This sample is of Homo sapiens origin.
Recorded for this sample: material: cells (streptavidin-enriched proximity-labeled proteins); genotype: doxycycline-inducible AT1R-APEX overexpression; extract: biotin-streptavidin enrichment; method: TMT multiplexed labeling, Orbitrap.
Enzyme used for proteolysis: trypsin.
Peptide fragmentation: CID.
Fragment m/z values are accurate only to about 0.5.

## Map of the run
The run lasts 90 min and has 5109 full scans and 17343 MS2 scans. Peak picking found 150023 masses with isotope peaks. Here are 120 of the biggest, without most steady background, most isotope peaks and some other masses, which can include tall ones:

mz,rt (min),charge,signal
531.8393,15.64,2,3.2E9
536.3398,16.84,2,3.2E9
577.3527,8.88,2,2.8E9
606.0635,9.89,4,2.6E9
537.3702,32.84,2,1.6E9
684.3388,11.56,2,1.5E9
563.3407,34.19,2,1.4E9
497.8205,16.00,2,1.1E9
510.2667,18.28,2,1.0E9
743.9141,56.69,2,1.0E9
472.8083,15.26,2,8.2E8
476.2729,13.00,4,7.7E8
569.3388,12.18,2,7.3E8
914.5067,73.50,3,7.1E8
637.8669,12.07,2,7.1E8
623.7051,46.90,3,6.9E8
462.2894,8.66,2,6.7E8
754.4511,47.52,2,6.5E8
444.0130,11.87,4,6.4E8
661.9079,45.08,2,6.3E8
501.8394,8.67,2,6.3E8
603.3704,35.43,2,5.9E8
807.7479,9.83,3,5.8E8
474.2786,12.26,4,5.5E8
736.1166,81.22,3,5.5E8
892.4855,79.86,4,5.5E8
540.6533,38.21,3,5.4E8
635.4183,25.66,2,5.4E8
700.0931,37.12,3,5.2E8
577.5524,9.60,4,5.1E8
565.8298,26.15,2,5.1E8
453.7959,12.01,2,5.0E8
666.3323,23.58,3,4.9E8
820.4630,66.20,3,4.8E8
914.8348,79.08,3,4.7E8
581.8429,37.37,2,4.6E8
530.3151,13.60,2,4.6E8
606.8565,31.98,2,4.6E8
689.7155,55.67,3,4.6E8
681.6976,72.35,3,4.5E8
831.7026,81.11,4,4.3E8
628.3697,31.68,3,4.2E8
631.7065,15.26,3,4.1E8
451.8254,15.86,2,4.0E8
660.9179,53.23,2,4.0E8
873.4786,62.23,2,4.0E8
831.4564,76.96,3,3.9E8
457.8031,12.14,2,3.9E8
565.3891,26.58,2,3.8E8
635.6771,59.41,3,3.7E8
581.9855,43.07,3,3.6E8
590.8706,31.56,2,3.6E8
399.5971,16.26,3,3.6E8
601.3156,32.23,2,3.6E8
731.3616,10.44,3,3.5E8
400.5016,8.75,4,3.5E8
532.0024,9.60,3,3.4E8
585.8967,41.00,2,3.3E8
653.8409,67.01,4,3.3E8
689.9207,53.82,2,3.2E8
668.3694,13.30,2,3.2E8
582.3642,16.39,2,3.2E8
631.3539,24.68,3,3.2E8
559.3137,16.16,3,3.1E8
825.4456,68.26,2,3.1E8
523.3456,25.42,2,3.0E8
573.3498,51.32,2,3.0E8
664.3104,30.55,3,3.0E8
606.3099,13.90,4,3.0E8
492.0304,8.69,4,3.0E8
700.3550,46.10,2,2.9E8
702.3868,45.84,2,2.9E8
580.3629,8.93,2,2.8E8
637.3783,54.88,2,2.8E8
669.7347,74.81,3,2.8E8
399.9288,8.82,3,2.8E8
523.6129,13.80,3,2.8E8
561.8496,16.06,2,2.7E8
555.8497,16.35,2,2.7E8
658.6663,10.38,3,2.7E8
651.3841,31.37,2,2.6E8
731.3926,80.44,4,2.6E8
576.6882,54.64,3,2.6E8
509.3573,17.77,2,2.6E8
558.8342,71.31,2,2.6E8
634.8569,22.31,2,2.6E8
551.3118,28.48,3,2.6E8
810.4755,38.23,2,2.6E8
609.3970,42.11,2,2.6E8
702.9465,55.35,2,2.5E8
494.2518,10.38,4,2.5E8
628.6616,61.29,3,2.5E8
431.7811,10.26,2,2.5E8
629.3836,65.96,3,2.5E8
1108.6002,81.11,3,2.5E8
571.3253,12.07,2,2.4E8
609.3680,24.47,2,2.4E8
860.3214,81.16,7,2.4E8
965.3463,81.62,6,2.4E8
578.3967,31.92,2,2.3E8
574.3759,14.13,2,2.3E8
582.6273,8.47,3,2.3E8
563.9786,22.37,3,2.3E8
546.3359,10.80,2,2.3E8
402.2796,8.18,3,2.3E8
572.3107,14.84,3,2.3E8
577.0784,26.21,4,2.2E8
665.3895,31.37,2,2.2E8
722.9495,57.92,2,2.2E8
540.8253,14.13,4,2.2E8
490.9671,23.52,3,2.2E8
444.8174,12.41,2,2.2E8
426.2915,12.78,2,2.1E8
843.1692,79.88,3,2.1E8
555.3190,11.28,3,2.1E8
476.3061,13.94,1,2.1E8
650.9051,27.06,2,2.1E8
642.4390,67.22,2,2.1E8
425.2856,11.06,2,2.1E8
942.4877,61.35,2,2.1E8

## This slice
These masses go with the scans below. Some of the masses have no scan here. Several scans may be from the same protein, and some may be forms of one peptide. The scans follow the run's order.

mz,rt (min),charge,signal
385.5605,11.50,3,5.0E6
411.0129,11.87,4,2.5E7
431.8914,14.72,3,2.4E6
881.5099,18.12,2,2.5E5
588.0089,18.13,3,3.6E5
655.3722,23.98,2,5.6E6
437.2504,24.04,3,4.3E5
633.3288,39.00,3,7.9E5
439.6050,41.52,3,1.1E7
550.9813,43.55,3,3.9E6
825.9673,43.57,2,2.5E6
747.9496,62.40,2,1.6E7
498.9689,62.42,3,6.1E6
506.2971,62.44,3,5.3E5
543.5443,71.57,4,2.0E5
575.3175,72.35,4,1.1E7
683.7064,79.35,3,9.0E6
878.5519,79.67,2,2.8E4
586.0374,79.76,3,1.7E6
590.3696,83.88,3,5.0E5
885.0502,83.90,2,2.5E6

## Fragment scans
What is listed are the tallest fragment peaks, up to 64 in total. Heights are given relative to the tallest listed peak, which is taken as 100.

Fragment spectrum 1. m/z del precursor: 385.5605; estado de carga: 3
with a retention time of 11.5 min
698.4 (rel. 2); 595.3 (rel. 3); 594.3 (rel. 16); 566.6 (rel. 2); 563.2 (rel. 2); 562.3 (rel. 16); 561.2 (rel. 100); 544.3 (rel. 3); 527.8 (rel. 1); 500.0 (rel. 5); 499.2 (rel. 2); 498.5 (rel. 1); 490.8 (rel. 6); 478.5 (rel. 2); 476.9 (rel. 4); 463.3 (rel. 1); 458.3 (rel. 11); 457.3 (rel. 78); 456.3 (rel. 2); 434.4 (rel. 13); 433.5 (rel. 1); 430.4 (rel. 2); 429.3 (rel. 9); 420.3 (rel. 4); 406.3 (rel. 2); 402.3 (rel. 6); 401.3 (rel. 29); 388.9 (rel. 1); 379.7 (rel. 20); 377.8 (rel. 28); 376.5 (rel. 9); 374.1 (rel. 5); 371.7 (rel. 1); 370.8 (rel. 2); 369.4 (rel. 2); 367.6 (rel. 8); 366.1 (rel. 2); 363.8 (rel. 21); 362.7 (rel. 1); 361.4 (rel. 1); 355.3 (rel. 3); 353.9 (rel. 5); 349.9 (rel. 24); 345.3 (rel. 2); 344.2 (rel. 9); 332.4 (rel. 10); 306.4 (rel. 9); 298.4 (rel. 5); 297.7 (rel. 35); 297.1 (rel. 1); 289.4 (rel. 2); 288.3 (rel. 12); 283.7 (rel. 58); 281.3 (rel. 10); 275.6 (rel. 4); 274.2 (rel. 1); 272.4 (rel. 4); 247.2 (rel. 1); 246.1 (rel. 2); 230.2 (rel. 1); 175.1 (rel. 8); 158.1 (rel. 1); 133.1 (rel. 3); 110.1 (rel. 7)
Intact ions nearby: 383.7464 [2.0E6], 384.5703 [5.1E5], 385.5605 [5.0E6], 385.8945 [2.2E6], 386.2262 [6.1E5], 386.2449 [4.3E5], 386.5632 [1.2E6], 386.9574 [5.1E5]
Match: (+229.16)-NIHC(+57.02)LIR (firm)
Protein: BMP-2-inducible protein kinase (BMP2K, Q9NSY1)
Labelled peaks:
  561.2 y4
  457.3 b2
  297.7 b3++
  401.3 y3
  377.8 b4++
  349.9 y5++
  379.7 precursor-H2O+++
  562.3 y4 isotope
  594.3 b3
  434.4 b5++
  288.3 y2
  458.3 b2 isotope
  281.3 y4++
  344.2 b1
  429.3 a2
  175.1 y1
  110.1 H immonium
  490.8 b6++
  402.3 y3 isotope
  544.3 y4-NH3
  595.3 b3 isotope
  698.4 y5

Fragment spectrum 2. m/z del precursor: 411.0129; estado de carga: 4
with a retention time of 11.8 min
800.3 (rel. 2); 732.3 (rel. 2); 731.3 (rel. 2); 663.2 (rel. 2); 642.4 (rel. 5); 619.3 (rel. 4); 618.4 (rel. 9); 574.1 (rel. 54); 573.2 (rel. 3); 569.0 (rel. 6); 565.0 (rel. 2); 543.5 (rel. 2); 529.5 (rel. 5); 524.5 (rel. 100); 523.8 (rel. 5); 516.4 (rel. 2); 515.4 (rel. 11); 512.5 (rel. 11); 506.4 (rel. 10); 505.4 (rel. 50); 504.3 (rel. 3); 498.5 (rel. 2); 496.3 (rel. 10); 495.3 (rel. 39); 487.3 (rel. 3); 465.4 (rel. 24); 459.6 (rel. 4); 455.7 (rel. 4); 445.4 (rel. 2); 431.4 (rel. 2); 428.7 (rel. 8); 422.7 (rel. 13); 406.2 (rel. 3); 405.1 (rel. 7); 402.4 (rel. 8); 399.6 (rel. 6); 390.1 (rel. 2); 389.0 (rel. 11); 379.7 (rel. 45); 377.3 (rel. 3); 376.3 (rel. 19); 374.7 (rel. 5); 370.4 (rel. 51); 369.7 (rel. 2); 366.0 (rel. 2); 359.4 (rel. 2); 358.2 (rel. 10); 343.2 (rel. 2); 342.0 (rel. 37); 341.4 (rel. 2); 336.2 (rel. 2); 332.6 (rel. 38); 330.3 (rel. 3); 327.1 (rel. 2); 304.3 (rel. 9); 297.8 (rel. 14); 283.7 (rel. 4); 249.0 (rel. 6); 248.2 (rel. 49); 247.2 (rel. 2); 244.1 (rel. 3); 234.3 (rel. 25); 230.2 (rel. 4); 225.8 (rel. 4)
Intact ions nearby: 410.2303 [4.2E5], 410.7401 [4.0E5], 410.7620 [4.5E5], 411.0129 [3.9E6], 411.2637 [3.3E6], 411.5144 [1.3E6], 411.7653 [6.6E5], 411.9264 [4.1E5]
Match: unidentified

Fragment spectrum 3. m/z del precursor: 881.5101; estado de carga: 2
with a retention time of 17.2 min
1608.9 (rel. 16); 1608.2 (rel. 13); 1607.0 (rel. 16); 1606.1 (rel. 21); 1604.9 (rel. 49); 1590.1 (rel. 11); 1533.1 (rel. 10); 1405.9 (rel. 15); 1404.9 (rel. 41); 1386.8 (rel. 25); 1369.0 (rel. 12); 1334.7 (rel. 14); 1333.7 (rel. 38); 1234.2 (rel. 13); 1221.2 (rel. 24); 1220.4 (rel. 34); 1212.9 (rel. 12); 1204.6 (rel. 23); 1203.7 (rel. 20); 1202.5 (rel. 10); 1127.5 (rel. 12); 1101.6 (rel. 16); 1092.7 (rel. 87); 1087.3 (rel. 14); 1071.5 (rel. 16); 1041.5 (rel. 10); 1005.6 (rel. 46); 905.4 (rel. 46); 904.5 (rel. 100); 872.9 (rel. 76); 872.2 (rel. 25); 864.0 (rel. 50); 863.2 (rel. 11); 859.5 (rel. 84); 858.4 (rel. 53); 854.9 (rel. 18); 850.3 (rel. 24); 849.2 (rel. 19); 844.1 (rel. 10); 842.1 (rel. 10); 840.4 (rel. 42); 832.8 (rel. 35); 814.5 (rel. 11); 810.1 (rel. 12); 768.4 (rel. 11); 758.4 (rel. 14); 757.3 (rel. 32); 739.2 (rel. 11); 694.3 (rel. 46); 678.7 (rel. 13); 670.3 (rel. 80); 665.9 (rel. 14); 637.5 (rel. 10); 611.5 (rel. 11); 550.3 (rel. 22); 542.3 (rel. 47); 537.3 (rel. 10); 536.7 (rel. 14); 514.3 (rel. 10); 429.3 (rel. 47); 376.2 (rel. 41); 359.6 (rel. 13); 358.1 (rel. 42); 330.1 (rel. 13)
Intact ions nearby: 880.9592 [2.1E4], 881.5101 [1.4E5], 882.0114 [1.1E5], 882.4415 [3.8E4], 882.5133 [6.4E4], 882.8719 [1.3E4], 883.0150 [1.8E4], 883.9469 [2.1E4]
Match: (+229.16)-QALQSTPLGSSSK(+229.16) (firm)
Protein: Protein transport protein Sec16A (SEC16A, O15027)
Labelled peaks:
  904.5 y7
  1092.7 y9
  670.3 b4
  872.9 precursor-H2O++
  858.4 b6
  429.3 b2
  542.3 b3
  905.4 y7 isotope
  1005.6 y8
  694.3 y5
  358.1 b1
  840.4 b6-H2O
  376.2 y1
  1404.9 y12
  1333.7 y11
  757.3 b5
  1386.8 b12 or y12-H2O
  550.3 y3
  1405.9 y12 isotope
  1334.7 y11 isotope
  758.4 b5 isotope
  330.1 a1
  514.3 a3

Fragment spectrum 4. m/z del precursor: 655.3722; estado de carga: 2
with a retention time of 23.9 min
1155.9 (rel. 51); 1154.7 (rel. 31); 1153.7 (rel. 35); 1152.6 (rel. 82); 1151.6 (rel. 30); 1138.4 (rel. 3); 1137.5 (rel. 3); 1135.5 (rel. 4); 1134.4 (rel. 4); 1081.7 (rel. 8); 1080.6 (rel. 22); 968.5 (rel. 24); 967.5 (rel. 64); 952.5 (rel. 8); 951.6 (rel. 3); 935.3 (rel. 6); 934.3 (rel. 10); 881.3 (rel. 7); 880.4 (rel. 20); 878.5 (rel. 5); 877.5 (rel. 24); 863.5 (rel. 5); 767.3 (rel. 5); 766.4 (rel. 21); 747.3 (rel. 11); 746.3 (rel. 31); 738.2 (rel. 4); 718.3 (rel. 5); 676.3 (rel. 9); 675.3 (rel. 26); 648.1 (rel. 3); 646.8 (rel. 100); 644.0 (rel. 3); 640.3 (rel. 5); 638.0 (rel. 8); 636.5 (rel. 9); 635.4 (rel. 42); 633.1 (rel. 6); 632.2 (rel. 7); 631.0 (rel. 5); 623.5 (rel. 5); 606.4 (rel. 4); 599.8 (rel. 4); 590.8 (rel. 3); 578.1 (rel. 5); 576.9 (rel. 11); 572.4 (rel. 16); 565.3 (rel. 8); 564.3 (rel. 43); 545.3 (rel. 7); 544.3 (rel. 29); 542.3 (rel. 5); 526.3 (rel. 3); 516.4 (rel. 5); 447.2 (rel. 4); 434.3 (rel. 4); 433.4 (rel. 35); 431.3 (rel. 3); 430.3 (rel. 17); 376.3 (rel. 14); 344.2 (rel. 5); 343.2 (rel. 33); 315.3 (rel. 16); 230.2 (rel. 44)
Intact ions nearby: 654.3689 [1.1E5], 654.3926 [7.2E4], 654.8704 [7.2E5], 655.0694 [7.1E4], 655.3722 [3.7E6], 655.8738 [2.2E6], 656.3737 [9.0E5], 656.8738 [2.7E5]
Match: (+229.16)-LSNMAMGK(+229.16) (firm)
Protein: ATP-binding cassette sub-family C member 4 (ABCC4, O15439)
Labelled peaks:
  646.8 precursor-H2O++
  967.5 y7
  564.3 y3
  635.4 y4
  433.4 y2
  343.2 b1
  746.3 b5
  544.3 b3
  675.3 b4
  877.5 b6
  968.5 y7 isotope
  766.4 y5
  880.4 y6
  430.3 b2
  315.3 a1
  376.3 y1
  747.3 b5 isotope
  934.3 b7
  636.5 y4 isotope
  676.3 b4 isotope
  565.3 y3 isotope
  545.3 b3 isotope
  881.3 y6 isotope
  935.3 b7 isotope
  863.5 y6-NH3
  767.3 y5 isotope
  718.3 a5
  878.5 b6 isotope
  516.4 a3
  434.3 y2 isotope
  526.3 b3-H2O
  431.3 b2 isotope

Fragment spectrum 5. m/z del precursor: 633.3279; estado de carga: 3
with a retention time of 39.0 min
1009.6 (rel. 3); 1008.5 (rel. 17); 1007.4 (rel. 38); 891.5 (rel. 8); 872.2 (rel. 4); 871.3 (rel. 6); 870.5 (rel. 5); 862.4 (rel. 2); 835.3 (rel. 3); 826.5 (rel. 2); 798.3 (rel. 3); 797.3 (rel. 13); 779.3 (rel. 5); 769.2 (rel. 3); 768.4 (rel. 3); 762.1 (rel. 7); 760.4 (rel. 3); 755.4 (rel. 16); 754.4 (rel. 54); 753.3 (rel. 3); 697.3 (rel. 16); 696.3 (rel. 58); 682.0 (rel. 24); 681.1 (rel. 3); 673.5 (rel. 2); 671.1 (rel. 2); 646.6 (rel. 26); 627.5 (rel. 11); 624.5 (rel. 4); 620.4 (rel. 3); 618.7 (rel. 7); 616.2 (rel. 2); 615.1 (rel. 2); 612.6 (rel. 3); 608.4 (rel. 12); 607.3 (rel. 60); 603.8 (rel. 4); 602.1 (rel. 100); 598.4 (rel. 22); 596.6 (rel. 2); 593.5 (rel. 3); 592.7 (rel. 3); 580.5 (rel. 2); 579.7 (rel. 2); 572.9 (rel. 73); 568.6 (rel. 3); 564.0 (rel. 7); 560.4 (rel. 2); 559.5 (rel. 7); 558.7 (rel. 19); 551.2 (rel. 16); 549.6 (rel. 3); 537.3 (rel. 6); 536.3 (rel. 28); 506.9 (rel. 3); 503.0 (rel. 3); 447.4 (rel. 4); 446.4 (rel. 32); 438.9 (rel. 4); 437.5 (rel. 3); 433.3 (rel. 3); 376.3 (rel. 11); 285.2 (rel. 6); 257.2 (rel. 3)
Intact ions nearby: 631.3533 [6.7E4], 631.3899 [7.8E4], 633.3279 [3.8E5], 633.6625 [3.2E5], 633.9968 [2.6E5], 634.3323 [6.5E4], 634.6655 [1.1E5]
Match: (+229.16)-MGYDTPLHFAC(+57.02)K(+229.16) (firm)
Protein: Ankyrin repeat and LEM domain-containing protein 2 (ANKLE2, Q86XL3)
Labelled peaks:
  602.1 y8++
  572.9 b8++
  607.3 y3
  696.3 b4
  754.4 y4
  1007.4 b7
  446.4 y5++
  536.3 y2
  646.6 b9++
  682.0 b10++
  1008.5 b7 isotope
  755.4 y4 isotope
  551.2 y7++
  697.3 b4 isotope
  797.3 b5
  608.4 y3 isotope
  376.3 y1
  627.5 precursor-H2O+++
  891.5 y5
  537.3 y2 isotope
  798.3 b5 isotope

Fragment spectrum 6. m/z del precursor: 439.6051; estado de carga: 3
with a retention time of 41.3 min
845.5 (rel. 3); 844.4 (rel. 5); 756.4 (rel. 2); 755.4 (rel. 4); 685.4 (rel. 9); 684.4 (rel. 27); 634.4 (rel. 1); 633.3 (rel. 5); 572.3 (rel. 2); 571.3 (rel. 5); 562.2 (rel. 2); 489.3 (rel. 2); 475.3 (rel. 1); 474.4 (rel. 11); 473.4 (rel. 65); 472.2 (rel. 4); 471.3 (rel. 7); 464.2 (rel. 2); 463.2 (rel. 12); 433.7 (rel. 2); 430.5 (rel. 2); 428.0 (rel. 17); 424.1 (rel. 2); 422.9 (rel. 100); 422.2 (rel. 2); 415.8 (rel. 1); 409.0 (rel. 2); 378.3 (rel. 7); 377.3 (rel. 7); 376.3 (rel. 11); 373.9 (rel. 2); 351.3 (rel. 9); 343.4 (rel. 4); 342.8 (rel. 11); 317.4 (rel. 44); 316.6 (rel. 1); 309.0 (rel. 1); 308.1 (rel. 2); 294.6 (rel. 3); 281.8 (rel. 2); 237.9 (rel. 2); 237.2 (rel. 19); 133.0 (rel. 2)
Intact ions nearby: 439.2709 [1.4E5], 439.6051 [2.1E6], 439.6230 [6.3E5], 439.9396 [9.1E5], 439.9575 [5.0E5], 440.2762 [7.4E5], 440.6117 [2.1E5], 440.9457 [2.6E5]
Match: (+229.16)-LDIIC(+57.02)PK(+229.16) (firm)
Protein: Ephrin-B2 (EFNB2, P52799)
Labelled peaks:
  422.9 b5++
  473.4 y2
  317.4 y3++
  684.4 b4
  237.2 y2++
  376.3 y1
  474.4 y2 isotope
  342.8 b4++
  685.4 b4 isotope
  471.3 b6++
  633.3 y3
  571.3 b3
  844.4 b5
  845.5 b5 isotope
  433.7 precursor-H2O+++
  572.3 b3 isotope
  634.4 y3 isotope

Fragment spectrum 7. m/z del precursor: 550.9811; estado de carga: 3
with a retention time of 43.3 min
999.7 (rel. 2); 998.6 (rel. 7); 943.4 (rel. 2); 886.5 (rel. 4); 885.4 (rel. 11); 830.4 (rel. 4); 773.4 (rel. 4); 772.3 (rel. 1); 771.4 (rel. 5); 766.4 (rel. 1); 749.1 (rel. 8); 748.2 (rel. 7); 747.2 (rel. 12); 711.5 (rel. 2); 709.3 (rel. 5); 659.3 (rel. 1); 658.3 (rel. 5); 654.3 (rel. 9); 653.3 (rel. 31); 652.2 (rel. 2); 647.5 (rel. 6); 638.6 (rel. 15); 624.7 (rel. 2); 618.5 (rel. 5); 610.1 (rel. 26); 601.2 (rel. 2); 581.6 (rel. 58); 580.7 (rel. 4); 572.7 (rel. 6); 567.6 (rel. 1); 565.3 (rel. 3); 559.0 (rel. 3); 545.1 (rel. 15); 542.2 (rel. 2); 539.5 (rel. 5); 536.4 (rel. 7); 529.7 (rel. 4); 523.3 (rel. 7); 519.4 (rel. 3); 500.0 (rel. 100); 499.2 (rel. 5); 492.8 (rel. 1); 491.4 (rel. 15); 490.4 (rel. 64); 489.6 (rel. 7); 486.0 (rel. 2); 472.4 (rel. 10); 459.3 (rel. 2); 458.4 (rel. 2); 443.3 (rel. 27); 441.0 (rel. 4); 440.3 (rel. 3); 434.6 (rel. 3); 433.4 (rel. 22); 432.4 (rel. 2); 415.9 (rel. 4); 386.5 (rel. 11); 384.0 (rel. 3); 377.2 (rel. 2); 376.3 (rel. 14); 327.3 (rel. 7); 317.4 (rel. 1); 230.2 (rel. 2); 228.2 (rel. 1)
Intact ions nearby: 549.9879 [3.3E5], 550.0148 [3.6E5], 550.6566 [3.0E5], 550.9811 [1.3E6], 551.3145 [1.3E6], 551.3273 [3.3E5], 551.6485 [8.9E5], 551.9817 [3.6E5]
Match: (+229.16)-APEMINLYGGK(+229.16) (firm)
Protein: BMP-2-inducible protein kinase (BMP2K, Q9NSY1)
Labelled peaks:
  500.0 b7++
  490.4 y3
  581.6 b8++
  653.3 y4
  443.3 b6++
  610.1 b9++
  433.4 y2
  638.6 b10++
  545.1 precursor-H2O+++
  491.4 y3 isotope
  376.3 y1
  386.5 b5++
  885.4 b6
  472.4 y3-H2O
  654.3 y4 isotope
  998.6 b7
  658.3 b4
  499.2 a3
  771.4 b5
  886.5 b6 isotope
  441.0 y6++
  999.7 b7 isotope
  377.2 y1 isotope
  772.3 b5 isotope
  659.3 b4 isotope

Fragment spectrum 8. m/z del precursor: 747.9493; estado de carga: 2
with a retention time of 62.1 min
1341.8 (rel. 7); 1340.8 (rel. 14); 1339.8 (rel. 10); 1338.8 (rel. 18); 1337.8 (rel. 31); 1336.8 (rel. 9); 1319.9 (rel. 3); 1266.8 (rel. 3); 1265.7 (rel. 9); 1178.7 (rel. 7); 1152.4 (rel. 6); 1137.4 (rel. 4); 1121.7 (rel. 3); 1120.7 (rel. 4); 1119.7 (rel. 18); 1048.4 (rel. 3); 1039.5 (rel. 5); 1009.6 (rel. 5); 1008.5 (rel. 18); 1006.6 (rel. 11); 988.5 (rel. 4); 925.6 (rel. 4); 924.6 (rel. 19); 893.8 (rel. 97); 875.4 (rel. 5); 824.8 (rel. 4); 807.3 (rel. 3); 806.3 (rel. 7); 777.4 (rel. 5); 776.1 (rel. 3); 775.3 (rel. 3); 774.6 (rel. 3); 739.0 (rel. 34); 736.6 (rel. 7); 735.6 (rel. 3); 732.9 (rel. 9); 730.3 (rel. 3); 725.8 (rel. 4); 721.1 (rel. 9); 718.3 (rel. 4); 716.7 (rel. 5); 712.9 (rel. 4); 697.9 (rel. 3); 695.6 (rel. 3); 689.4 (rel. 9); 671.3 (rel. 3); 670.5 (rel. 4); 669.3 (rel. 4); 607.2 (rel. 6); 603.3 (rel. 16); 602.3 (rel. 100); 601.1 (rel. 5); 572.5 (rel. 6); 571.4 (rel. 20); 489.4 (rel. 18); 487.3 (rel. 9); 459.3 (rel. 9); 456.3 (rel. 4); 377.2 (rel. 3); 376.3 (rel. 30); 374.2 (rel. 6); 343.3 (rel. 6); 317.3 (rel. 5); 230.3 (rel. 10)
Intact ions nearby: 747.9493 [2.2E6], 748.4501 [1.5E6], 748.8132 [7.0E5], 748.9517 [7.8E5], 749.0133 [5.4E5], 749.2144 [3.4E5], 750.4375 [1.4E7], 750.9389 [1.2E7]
Match: (+229.16)-SGIDFGSLLK(+229.16) (firm)
Protein: ATP-binding cassette sub-family C member 4 (ABCC4, O15439)
Labelled peaks:
  602.3 b4 or y3
  893.8 y6
  739.0 precursor-H2O++
  376.3 y1
  1008.5 y7
  1119.7 b9
  489.4 y2
  1006.6 b8
  487.3 b3
  459.3 a3
  689.4 y4
  806.3 b6
  1178.7 y9
  374.2 b2
  1009.6 y7 isotope
  317.3 b1
  988.5 b8-H2O
  1120.7 b9 isotope
  807.3 b6 isotope
  377.2 y1 isotope

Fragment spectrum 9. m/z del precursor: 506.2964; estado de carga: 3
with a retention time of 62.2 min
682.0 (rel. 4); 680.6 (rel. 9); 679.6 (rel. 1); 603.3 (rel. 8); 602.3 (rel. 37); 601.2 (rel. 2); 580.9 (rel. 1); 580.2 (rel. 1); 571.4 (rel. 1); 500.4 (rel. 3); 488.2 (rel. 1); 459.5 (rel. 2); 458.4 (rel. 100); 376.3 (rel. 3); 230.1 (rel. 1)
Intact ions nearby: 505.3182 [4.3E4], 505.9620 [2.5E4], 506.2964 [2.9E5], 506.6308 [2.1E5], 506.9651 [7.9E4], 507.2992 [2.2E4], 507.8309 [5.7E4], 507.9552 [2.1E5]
Match: (+229.16)-SGIDFGSLLK(+229.16) with a sodium ion in place of a proton (+21.982 Da); the site is not settled (speculative)
Protein: ATP-binding cassette sub-family C member 4 (ABCC4, O15439), if the peptide is right
Labelled peaks:
  458.4 b7++
  602.3 y3
  603.3 y3 isotope
  376.3 y1
  500.4 precursor-H2O+++

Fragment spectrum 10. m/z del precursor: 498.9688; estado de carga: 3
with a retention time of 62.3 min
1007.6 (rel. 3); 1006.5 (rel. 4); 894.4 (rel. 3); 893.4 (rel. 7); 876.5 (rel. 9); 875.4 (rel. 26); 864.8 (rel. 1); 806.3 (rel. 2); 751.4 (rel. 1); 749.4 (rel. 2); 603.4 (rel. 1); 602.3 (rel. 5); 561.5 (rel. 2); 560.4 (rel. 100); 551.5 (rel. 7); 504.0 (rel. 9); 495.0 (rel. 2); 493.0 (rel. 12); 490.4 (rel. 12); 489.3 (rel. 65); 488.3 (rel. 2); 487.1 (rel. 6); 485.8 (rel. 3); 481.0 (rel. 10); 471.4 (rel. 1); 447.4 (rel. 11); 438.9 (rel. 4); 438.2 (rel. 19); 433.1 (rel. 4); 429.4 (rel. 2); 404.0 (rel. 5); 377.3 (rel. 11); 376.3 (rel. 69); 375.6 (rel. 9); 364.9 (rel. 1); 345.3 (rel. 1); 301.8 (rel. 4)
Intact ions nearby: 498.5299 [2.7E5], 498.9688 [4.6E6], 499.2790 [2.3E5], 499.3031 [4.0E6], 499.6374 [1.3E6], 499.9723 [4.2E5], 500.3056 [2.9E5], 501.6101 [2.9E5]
Same neutral mass as scan 8, at another charge and at about the same time. Shared peaks include that scan's b6, b8, y1 and y2.
Match: (+229.16)-SGIDFGSLLK(+229.16) (firm)
Protein: ATP-binding cassette sub-family C member 4 (ABCC4, O15439)
Labelled peaks:
  560.4 b9++
  376.3 y1
  489.3 y2
  875.4 b7-H2O or y6-H2O
  438.2 b7-H2O++ or y6-H2O++
  493.0 precursor-H2O+++
  490.4 y2 isotope
  377.3 y1 isotope
  447.4 y6++ or b7++
  375.6 b5++
  504.0 b8++
  551.5 b9-H2O++
  404.0 b6++
  1006.5 b8
  1007.6 b8 isotope
  806.3 b6
  749.4 b5

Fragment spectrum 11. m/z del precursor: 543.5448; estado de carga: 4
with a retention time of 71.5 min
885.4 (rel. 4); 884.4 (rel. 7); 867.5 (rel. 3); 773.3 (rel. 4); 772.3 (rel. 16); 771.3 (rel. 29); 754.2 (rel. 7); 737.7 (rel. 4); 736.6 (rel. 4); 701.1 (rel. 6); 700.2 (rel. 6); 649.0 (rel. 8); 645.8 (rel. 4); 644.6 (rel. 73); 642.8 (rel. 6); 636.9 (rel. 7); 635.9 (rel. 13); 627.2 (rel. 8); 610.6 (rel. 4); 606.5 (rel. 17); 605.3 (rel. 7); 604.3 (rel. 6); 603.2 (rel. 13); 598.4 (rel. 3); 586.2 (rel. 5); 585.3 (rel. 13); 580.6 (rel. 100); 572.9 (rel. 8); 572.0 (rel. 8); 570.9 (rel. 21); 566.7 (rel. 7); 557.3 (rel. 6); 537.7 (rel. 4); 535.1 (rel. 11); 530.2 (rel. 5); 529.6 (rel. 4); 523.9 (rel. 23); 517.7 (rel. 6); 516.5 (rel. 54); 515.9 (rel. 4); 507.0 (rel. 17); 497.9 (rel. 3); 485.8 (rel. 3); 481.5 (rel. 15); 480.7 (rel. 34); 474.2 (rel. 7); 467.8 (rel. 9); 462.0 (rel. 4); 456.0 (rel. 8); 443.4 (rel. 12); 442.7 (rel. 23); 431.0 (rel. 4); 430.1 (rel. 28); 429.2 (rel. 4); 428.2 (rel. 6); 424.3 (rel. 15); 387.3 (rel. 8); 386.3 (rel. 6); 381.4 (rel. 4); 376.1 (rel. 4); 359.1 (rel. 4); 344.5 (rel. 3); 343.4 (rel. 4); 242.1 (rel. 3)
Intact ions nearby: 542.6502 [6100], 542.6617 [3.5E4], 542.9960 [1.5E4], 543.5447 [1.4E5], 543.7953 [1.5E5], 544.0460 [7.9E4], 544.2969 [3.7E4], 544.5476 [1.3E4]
Match: LNDLEDALQQAK(+229.16)EDLAR (firm)
Protein: Keratin, type II cytoskeletal 1 (KRT1, P04264) (or a close relative), a common contaminant
Labelled peaks:
  580.6 y8++
  644.6 y9++
  516.5 y7++
  480.7 y6++
  771.3 b7
  430.1 y9+++
  442.7 b8++
  570.9 b10++
  507.0 b9++
  606.5 b11++
  772.3 b7 isotope
  585.3 b5
  603.2 y5
  467.8 y10+++
  387.3 y8+++
  474.2 y4
  884.4 b8
  604.3 y5 isotope
  700.2 b6
  885.4 b8 isotope
  359.1 y3

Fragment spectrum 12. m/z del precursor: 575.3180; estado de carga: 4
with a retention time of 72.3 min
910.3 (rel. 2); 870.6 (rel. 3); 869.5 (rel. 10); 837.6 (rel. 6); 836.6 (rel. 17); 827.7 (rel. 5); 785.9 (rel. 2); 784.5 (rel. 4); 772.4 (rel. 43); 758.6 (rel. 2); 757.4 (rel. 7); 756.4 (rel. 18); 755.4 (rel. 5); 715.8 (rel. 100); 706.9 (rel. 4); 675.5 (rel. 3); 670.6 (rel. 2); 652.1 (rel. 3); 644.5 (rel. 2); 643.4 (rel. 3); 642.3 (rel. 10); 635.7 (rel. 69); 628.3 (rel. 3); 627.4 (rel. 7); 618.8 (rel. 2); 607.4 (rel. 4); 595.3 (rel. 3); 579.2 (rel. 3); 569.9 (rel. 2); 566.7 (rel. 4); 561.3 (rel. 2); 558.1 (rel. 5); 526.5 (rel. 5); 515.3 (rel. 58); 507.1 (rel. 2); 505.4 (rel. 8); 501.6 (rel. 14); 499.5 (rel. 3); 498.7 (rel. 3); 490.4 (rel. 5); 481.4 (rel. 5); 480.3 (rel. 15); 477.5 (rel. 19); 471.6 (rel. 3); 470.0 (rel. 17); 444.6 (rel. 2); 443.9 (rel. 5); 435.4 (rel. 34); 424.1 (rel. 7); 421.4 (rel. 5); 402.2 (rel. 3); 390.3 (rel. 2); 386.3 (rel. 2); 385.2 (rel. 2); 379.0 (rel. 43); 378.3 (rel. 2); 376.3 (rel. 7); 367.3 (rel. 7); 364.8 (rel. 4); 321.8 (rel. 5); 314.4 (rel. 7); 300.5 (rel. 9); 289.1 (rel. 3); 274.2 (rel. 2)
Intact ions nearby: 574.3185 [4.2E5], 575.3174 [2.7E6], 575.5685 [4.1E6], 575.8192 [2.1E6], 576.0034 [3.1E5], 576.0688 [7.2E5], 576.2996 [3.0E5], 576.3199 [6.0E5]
Match: (+229.16)-HLFELC(+57.02)IC(+57.02)QILHEK(+229.16) (firm)
Protein: ATP-binding cassette sub-family C member 4 (ABCC4, O15439)
Labelled peaks:
  715.8 b9++ or y9++
  635.7 y8++
  515.3 b6++ or y10+++
  379.0 b4++
  435.4 b5++
  477.5 y9+++
  756.4 b4
  836.6 y11++
  480.3 b2
  642.3 y3
  869.5 b5
  505.4 y2
  367.3 b1
  627.4 b3
  757.4 b4 isotope
  376.3 y1
  481.4 b2 isotope
  755.4 y4
  870.6 b5 isotope
  628.3 b3 isotope
  643.4 y3 isotope

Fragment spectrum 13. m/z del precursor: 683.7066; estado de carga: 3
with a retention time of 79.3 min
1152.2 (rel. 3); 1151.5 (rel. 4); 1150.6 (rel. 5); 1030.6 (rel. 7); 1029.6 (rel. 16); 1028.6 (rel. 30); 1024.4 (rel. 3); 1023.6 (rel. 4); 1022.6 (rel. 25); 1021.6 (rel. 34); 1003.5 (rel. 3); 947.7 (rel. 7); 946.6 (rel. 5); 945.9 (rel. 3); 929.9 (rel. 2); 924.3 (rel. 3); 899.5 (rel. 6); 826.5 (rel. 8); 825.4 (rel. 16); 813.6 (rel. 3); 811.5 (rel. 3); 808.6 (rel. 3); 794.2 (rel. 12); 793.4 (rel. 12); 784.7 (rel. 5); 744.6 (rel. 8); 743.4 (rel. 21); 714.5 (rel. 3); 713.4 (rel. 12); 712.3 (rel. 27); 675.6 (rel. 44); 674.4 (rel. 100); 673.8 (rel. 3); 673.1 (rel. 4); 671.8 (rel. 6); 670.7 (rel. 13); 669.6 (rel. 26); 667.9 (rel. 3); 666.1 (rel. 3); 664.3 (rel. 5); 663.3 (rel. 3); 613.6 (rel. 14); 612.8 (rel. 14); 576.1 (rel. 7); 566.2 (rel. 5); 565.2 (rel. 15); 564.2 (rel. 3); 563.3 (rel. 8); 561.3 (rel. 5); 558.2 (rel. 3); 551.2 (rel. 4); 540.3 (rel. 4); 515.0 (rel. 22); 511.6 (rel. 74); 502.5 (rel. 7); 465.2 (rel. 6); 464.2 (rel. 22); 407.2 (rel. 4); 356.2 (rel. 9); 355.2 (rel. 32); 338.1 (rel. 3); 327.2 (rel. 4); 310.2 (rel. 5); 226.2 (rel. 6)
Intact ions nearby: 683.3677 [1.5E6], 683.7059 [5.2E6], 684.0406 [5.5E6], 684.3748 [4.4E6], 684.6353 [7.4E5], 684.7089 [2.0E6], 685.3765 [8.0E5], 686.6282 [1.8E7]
Match: (+229.16)-MSIIPQEPVLFTGTMR (firm)
Protein: ATP-binding cassette sub-family C member 4 (ABCC4, O15439)
Labelled peaks:
  674.4 b4
  511.6 y9++
  675.6 b4 isotope
  1021.6 y9
  1028.6 b7
  712.3 y6
  669.6 b10++
  1022.6 y9 isotope
  464.2 y4
  515.0 b7++
  743.4 b11++ or a5
  1029.6 b7 isotope
  825.4 y7
  565.2 y5
  612.8 b9++
  793.4 b12++
  713.4 y6 isotope
  826.5 y7 isotope
  563.3 b8++
  465.2 y4 isotope
  899.5 b6
  566.2 y5 isotope
  561.3 b3
  1150.6 y10
  407.2 y3
  1003.5 y9-H2O

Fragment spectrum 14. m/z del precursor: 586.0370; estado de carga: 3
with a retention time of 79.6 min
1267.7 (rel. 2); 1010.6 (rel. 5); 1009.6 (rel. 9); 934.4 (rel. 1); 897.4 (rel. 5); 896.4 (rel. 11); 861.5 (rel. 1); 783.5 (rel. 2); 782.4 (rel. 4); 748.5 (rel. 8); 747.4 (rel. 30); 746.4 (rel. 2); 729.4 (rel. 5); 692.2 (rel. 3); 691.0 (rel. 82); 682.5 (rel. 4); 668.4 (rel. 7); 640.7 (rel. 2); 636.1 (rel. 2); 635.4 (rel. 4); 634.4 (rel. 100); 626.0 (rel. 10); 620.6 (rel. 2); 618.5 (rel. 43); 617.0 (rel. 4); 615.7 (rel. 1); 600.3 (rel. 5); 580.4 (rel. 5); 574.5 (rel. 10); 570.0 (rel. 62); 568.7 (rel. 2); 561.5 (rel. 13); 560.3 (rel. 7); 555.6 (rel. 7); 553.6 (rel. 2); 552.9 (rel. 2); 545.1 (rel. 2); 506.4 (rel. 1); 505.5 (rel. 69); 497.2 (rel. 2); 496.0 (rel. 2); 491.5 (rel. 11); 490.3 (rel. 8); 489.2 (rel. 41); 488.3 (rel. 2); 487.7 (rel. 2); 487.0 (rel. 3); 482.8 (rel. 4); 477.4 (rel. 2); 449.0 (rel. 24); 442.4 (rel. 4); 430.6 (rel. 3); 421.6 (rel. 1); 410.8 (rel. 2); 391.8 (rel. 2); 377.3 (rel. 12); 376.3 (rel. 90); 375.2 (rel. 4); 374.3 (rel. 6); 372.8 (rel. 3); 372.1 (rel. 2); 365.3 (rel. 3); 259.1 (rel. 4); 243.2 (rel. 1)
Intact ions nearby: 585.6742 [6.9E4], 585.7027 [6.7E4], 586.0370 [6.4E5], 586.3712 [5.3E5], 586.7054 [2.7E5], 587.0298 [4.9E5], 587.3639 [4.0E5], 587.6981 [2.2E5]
Match: (+229.16)-IVILNNLEELK(+229.16) (firm)
Protein: Pleckstrin homology-like domain family B member 2 (PHLDB2, Q86SQ0)
Labelled peaks:
  634.4 b9++
  376.3 y1
  691.0 b10++
  505.5 b7++
  570.0 b8++
  618.5 y3
  489.2 y2
  747.4 y4
  449.0 b6++
  377.3 y1 isotope
  896.4 b6
  1009.6 b7
  490.3 y2 isotope
  748.5 y4 isotope
  668.4 b4
  374.3 y4++
  729.4 y4-H2O
  600.3 y3-H2O
  897.4 b6 isotope
  1010.6 b7 isotope
  782.4 b5
  442.4 b2
  391.8 b5++
  1267.7 b9
  545.1 y7++
  783.5 b5 isotope

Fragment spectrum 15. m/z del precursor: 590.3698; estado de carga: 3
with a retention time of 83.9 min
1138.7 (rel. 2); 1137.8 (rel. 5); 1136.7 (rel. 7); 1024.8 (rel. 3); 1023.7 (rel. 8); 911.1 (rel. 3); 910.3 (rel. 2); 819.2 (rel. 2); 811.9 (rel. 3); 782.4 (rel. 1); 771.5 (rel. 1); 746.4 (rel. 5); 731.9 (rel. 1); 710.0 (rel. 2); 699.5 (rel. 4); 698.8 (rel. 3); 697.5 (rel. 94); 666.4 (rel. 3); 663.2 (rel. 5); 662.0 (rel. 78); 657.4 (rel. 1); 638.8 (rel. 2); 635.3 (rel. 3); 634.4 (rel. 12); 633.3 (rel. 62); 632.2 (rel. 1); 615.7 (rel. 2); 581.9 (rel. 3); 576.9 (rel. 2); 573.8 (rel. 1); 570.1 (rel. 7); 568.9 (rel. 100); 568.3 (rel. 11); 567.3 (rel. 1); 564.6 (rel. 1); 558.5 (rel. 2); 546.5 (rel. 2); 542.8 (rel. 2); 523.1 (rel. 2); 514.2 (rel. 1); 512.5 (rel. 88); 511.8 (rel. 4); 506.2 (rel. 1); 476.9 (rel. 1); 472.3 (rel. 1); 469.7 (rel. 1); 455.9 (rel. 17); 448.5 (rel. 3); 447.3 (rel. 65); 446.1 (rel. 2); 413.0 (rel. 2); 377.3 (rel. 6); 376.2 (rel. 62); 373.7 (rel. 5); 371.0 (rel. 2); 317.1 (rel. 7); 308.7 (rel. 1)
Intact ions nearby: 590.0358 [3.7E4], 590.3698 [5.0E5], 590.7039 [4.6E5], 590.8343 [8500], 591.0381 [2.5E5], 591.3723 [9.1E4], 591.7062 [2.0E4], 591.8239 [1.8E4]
Match: (+229.16)-IEIPEVLLWAK(+229.16) (firm)
Protein: Rap guanine nucleotide exchange factor 1 (RAPGEF1, Q13905)
Labelled peaks:
  568.9 b8++
  697.5 b10++
  512.5 b7++
  662.0 b9++
  447.3 y2
  376.2 y1
  633.3 y3
  455.9 b6++
  634.4 y3 isotope
  1023.7 b7
  317.1 y3++
  1136.7 b8
  377.3 y1 isotope
  373.7 y4++
  746.4 y4
  1137.8 b8 isotope
  448.5 y2 isotope
  1024.8 b7 isotope

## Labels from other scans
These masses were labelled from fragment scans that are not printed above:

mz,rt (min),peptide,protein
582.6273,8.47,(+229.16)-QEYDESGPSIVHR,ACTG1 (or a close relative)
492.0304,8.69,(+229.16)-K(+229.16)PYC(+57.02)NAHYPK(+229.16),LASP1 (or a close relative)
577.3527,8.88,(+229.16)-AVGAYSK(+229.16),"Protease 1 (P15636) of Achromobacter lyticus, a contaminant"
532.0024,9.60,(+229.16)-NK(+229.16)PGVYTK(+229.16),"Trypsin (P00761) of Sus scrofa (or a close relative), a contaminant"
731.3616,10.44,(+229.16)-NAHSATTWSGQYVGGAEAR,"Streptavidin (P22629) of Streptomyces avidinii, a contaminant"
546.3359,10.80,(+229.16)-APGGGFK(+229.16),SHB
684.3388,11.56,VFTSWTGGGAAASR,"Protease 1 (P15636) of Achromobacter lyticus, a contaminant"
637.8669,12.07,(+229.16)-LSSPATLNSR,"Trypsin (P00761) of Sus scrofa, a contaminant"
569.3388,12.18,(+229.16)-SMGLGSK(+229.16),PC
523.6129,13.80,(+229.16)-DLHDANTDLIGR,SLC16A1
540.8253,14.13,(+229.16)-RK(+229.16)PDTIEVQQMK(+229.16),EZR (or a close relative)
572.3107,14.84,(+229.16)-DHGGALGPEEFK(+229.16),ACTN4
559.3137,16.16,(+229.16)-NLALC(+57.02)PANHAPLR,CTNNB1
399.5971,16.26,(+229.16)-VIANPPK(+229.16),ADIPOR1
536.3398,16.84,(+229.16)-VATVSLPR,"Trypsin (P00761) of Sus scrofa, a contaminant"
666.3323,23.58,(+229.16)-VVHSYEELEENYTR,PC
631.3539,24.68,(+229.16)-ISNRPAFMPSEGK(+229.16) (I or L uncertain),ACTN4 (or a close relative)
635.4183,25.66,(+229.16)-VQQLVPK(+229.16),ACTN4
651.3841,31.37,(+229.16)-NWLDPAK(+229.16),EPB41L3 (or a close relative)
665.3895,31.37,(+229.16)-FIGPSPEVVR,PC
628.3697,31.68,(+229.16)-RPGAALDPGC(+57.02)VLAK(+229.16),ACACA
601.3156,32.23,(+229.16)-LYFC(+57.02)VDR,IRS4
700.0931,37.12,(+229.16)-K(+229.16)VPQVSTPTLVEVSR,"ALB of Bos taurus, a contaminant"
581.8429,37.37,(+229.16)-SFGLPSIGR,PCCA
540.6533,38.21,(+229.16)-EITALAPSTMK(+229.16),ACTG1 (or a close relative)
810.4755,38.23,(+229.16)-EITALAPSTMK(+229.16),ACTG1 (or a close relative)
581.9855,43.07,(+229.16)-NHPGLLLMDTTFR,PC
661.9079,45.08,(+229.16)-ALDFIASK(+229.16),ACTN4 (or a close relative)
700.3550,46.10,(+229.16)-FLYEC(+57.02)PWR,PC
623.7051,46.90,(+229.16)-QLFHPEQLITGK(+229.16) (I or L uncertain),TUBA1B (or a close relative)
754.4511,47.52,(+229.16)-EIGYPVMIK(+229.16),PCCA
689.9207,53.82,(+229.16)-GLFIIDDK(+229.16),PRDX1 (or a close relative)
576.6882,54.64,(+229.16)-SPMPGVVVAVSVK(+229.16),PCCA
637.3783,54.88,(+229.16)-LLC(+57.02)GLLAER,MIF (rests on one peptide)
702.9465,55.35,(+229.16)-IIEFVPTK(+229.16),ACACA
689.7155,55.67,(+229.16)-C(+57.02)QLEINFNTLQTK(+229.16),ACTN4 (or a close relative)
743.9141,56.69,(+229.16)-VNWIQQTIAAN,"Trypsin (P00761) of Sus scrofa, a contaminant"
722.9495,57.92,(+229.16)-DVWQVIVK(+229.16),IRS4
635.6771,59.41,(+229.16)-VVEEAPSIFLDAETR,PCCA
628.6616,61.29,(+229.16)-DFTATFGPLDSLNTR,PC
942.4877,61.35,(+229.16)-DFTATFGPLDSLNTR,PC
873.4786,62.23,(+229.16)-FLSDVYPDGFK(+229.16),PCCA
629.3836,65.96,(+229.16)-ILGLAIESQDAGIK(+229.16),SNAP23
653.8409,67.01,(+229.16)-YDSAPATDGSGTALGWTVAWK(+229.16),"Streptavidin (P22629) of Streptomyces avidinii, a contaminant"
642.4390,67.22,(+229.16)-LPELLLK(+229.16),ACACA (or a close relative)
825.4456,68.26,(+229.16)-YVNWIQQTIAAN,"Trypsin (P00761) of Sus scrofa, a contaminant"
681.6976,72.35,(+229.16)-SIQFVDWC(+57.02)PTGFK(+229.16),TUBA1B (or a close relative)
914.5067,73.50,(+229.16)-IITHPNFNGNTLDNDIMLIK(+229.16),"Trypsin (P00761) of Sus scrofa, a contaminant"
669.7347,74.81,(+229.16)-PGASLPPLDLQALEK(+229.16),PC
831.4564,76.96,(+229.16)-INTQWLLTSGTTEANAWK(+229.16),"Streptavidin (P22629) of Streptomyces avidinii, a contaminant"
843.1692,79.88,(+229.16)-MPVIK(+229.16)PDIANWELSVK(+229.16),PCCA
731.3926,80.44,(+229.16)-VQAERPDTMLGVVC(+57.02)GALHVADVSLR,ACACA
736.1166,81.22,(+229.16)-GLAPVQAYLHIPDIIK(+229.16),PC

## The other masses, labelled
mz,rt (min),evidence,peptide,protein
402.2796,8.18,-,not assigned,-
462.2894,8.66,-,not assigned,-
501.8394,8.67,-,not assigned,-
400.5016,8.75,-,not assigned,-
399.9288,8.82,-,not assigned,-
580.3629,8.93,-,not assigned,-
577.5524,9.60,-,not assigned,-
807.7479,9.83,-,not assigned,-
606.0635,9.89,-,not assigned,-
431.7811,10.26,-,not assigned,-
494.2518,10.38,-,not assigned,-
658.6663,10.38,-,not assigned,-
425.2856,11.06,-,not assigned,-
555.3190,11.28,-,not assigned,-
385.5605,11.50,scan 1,(+229.16)-NIHC(+57.02)LIR,BMP2K
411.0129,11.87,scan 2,not assigned,-
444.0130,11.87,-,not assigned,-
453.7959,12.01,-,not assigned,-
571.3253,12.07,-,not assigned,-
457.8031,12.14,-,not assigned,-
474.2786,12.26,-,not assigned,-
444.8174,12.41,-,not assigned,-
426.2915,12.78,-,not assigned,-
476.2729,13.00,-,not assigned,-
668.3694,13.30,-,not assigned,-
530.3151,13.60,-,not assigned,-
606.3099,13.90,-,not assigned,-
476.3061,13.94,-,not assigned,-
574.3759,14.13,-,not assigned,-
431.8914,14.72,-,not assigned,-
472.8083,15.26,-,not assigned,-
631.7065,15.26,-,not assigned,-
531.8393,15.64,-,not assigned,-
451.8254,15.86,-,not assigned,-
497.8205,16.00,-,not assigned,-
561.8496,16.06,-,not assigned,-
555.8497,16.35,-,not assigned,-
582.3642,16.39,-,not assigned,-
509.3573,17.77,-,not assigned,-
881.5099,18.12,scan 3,(+229.16)-QALQSTPLGSSSK(+229.16),SEC16A
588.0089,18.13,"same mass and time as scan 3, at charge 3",(+229.16)-QALQSTPLGSSSK(+229.16),SEC16A
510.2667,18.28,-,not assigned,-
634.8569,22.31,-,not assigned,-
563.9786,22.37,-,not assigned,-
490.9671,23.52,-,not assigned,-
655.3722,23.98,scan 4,(+229.16)-LSNMAMGK(+229.16),ABCC4
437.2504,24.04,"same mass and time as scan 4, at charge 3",(+229.16)-LSNMAMGK(+229.16),ABCC4
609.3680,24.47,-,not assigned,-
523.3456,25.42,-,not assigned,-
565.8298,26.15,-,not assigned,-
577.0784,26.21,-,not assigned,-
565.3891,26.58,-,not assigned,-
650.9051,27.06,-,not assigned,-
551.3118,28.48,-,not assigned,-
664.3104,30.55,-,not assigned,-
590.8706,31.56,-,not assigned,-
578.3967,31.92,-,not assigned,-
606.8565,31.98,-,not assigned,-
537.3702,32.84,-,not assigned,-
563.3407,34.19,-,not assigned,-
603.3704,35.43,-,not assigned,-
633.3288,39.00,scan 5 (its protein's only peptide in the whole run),(+229.16)-MGYDTPLHFAC(+57.02)K(+229.16),ANKLE2 (rests on one peptide)
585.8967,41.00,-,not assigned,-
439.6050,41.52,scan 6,(+229.16)-LDIIC(+57.02)PK(+229.16),EFNB2
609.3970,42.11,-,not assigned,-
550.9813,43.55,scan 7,(+229.16)-APEMINLYGGK(+229.16),BMP2K
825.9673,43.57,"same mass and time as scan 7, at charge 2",(+229.16)-APEMINLYGGK(+229.16),BMP2K
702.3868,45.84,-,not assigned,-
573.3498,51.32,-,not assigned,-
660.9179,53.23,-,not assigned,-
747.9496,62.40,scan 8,(+229.16)-SGIDFGSLLK(+229.16),ABCC4
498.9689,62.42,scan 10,(+229.16)-SGIDFGSLLK(+229.16),ABCC4
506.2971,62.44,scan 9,(+229.16)-SGIDFGSLLK(+229.16) with a sodium ion in place of a proton (+21.982 Da); the site is not settled (only a guess),"ABCC4, if the peptide is right"
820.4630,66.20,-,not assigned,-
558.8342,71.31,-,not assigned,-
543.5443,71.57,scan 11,LNDLEDALQQAK(+229.16)EDLAR,"KRT1 (or a close relative), a contaminant"
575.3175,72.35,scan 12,(+229.16)-HLFELC(+57.02)IC(+57.02)QILHEK(+229.16),ABCC4
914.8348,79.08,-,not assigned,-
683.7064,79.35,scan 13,(+229.16)-MSIIPQEPVLFTGTMR,ABCC4
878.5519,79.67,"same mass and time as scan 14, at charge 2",(+229.16)-IVILNNLEELK(+229.16),PHLDB2
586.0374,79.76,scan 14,(+229.16)-IVILNNLEELK(+229.16),PHLDB2
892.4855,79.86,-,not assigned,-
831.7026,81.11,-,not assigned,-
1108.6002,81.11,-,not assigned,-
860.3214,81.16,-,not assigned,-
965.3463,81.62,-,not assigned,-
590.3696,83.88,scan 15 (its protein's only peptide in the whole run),(+229.16)-IEIPEVLLWAK(+229.16),RAPGEF1 (rests on one peptide)
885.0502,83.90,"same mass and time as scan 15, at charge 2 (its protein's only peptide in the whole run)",(+229.16)-IEIPEVLLWAK(+229.16),RAPGEF1 (rests on one peptide)

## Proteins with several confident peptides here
- Scans 1 and 7: 2 peptides of BMP-2-inducible protein kinase (BMP2K, Q9NSY1). These scans cover residues 231-241 and 289-295 of its 1161 residues.
- Scans 4, 8, 10, 12 and 13: 4 peptides of ATP-binding cassette sub-family C member 4 (ABCC4, O15439). These scans cover residues 181-188, 572-585, 623-632 and 1117-1132 of its 1325 residues. Scan 9 may belong here too.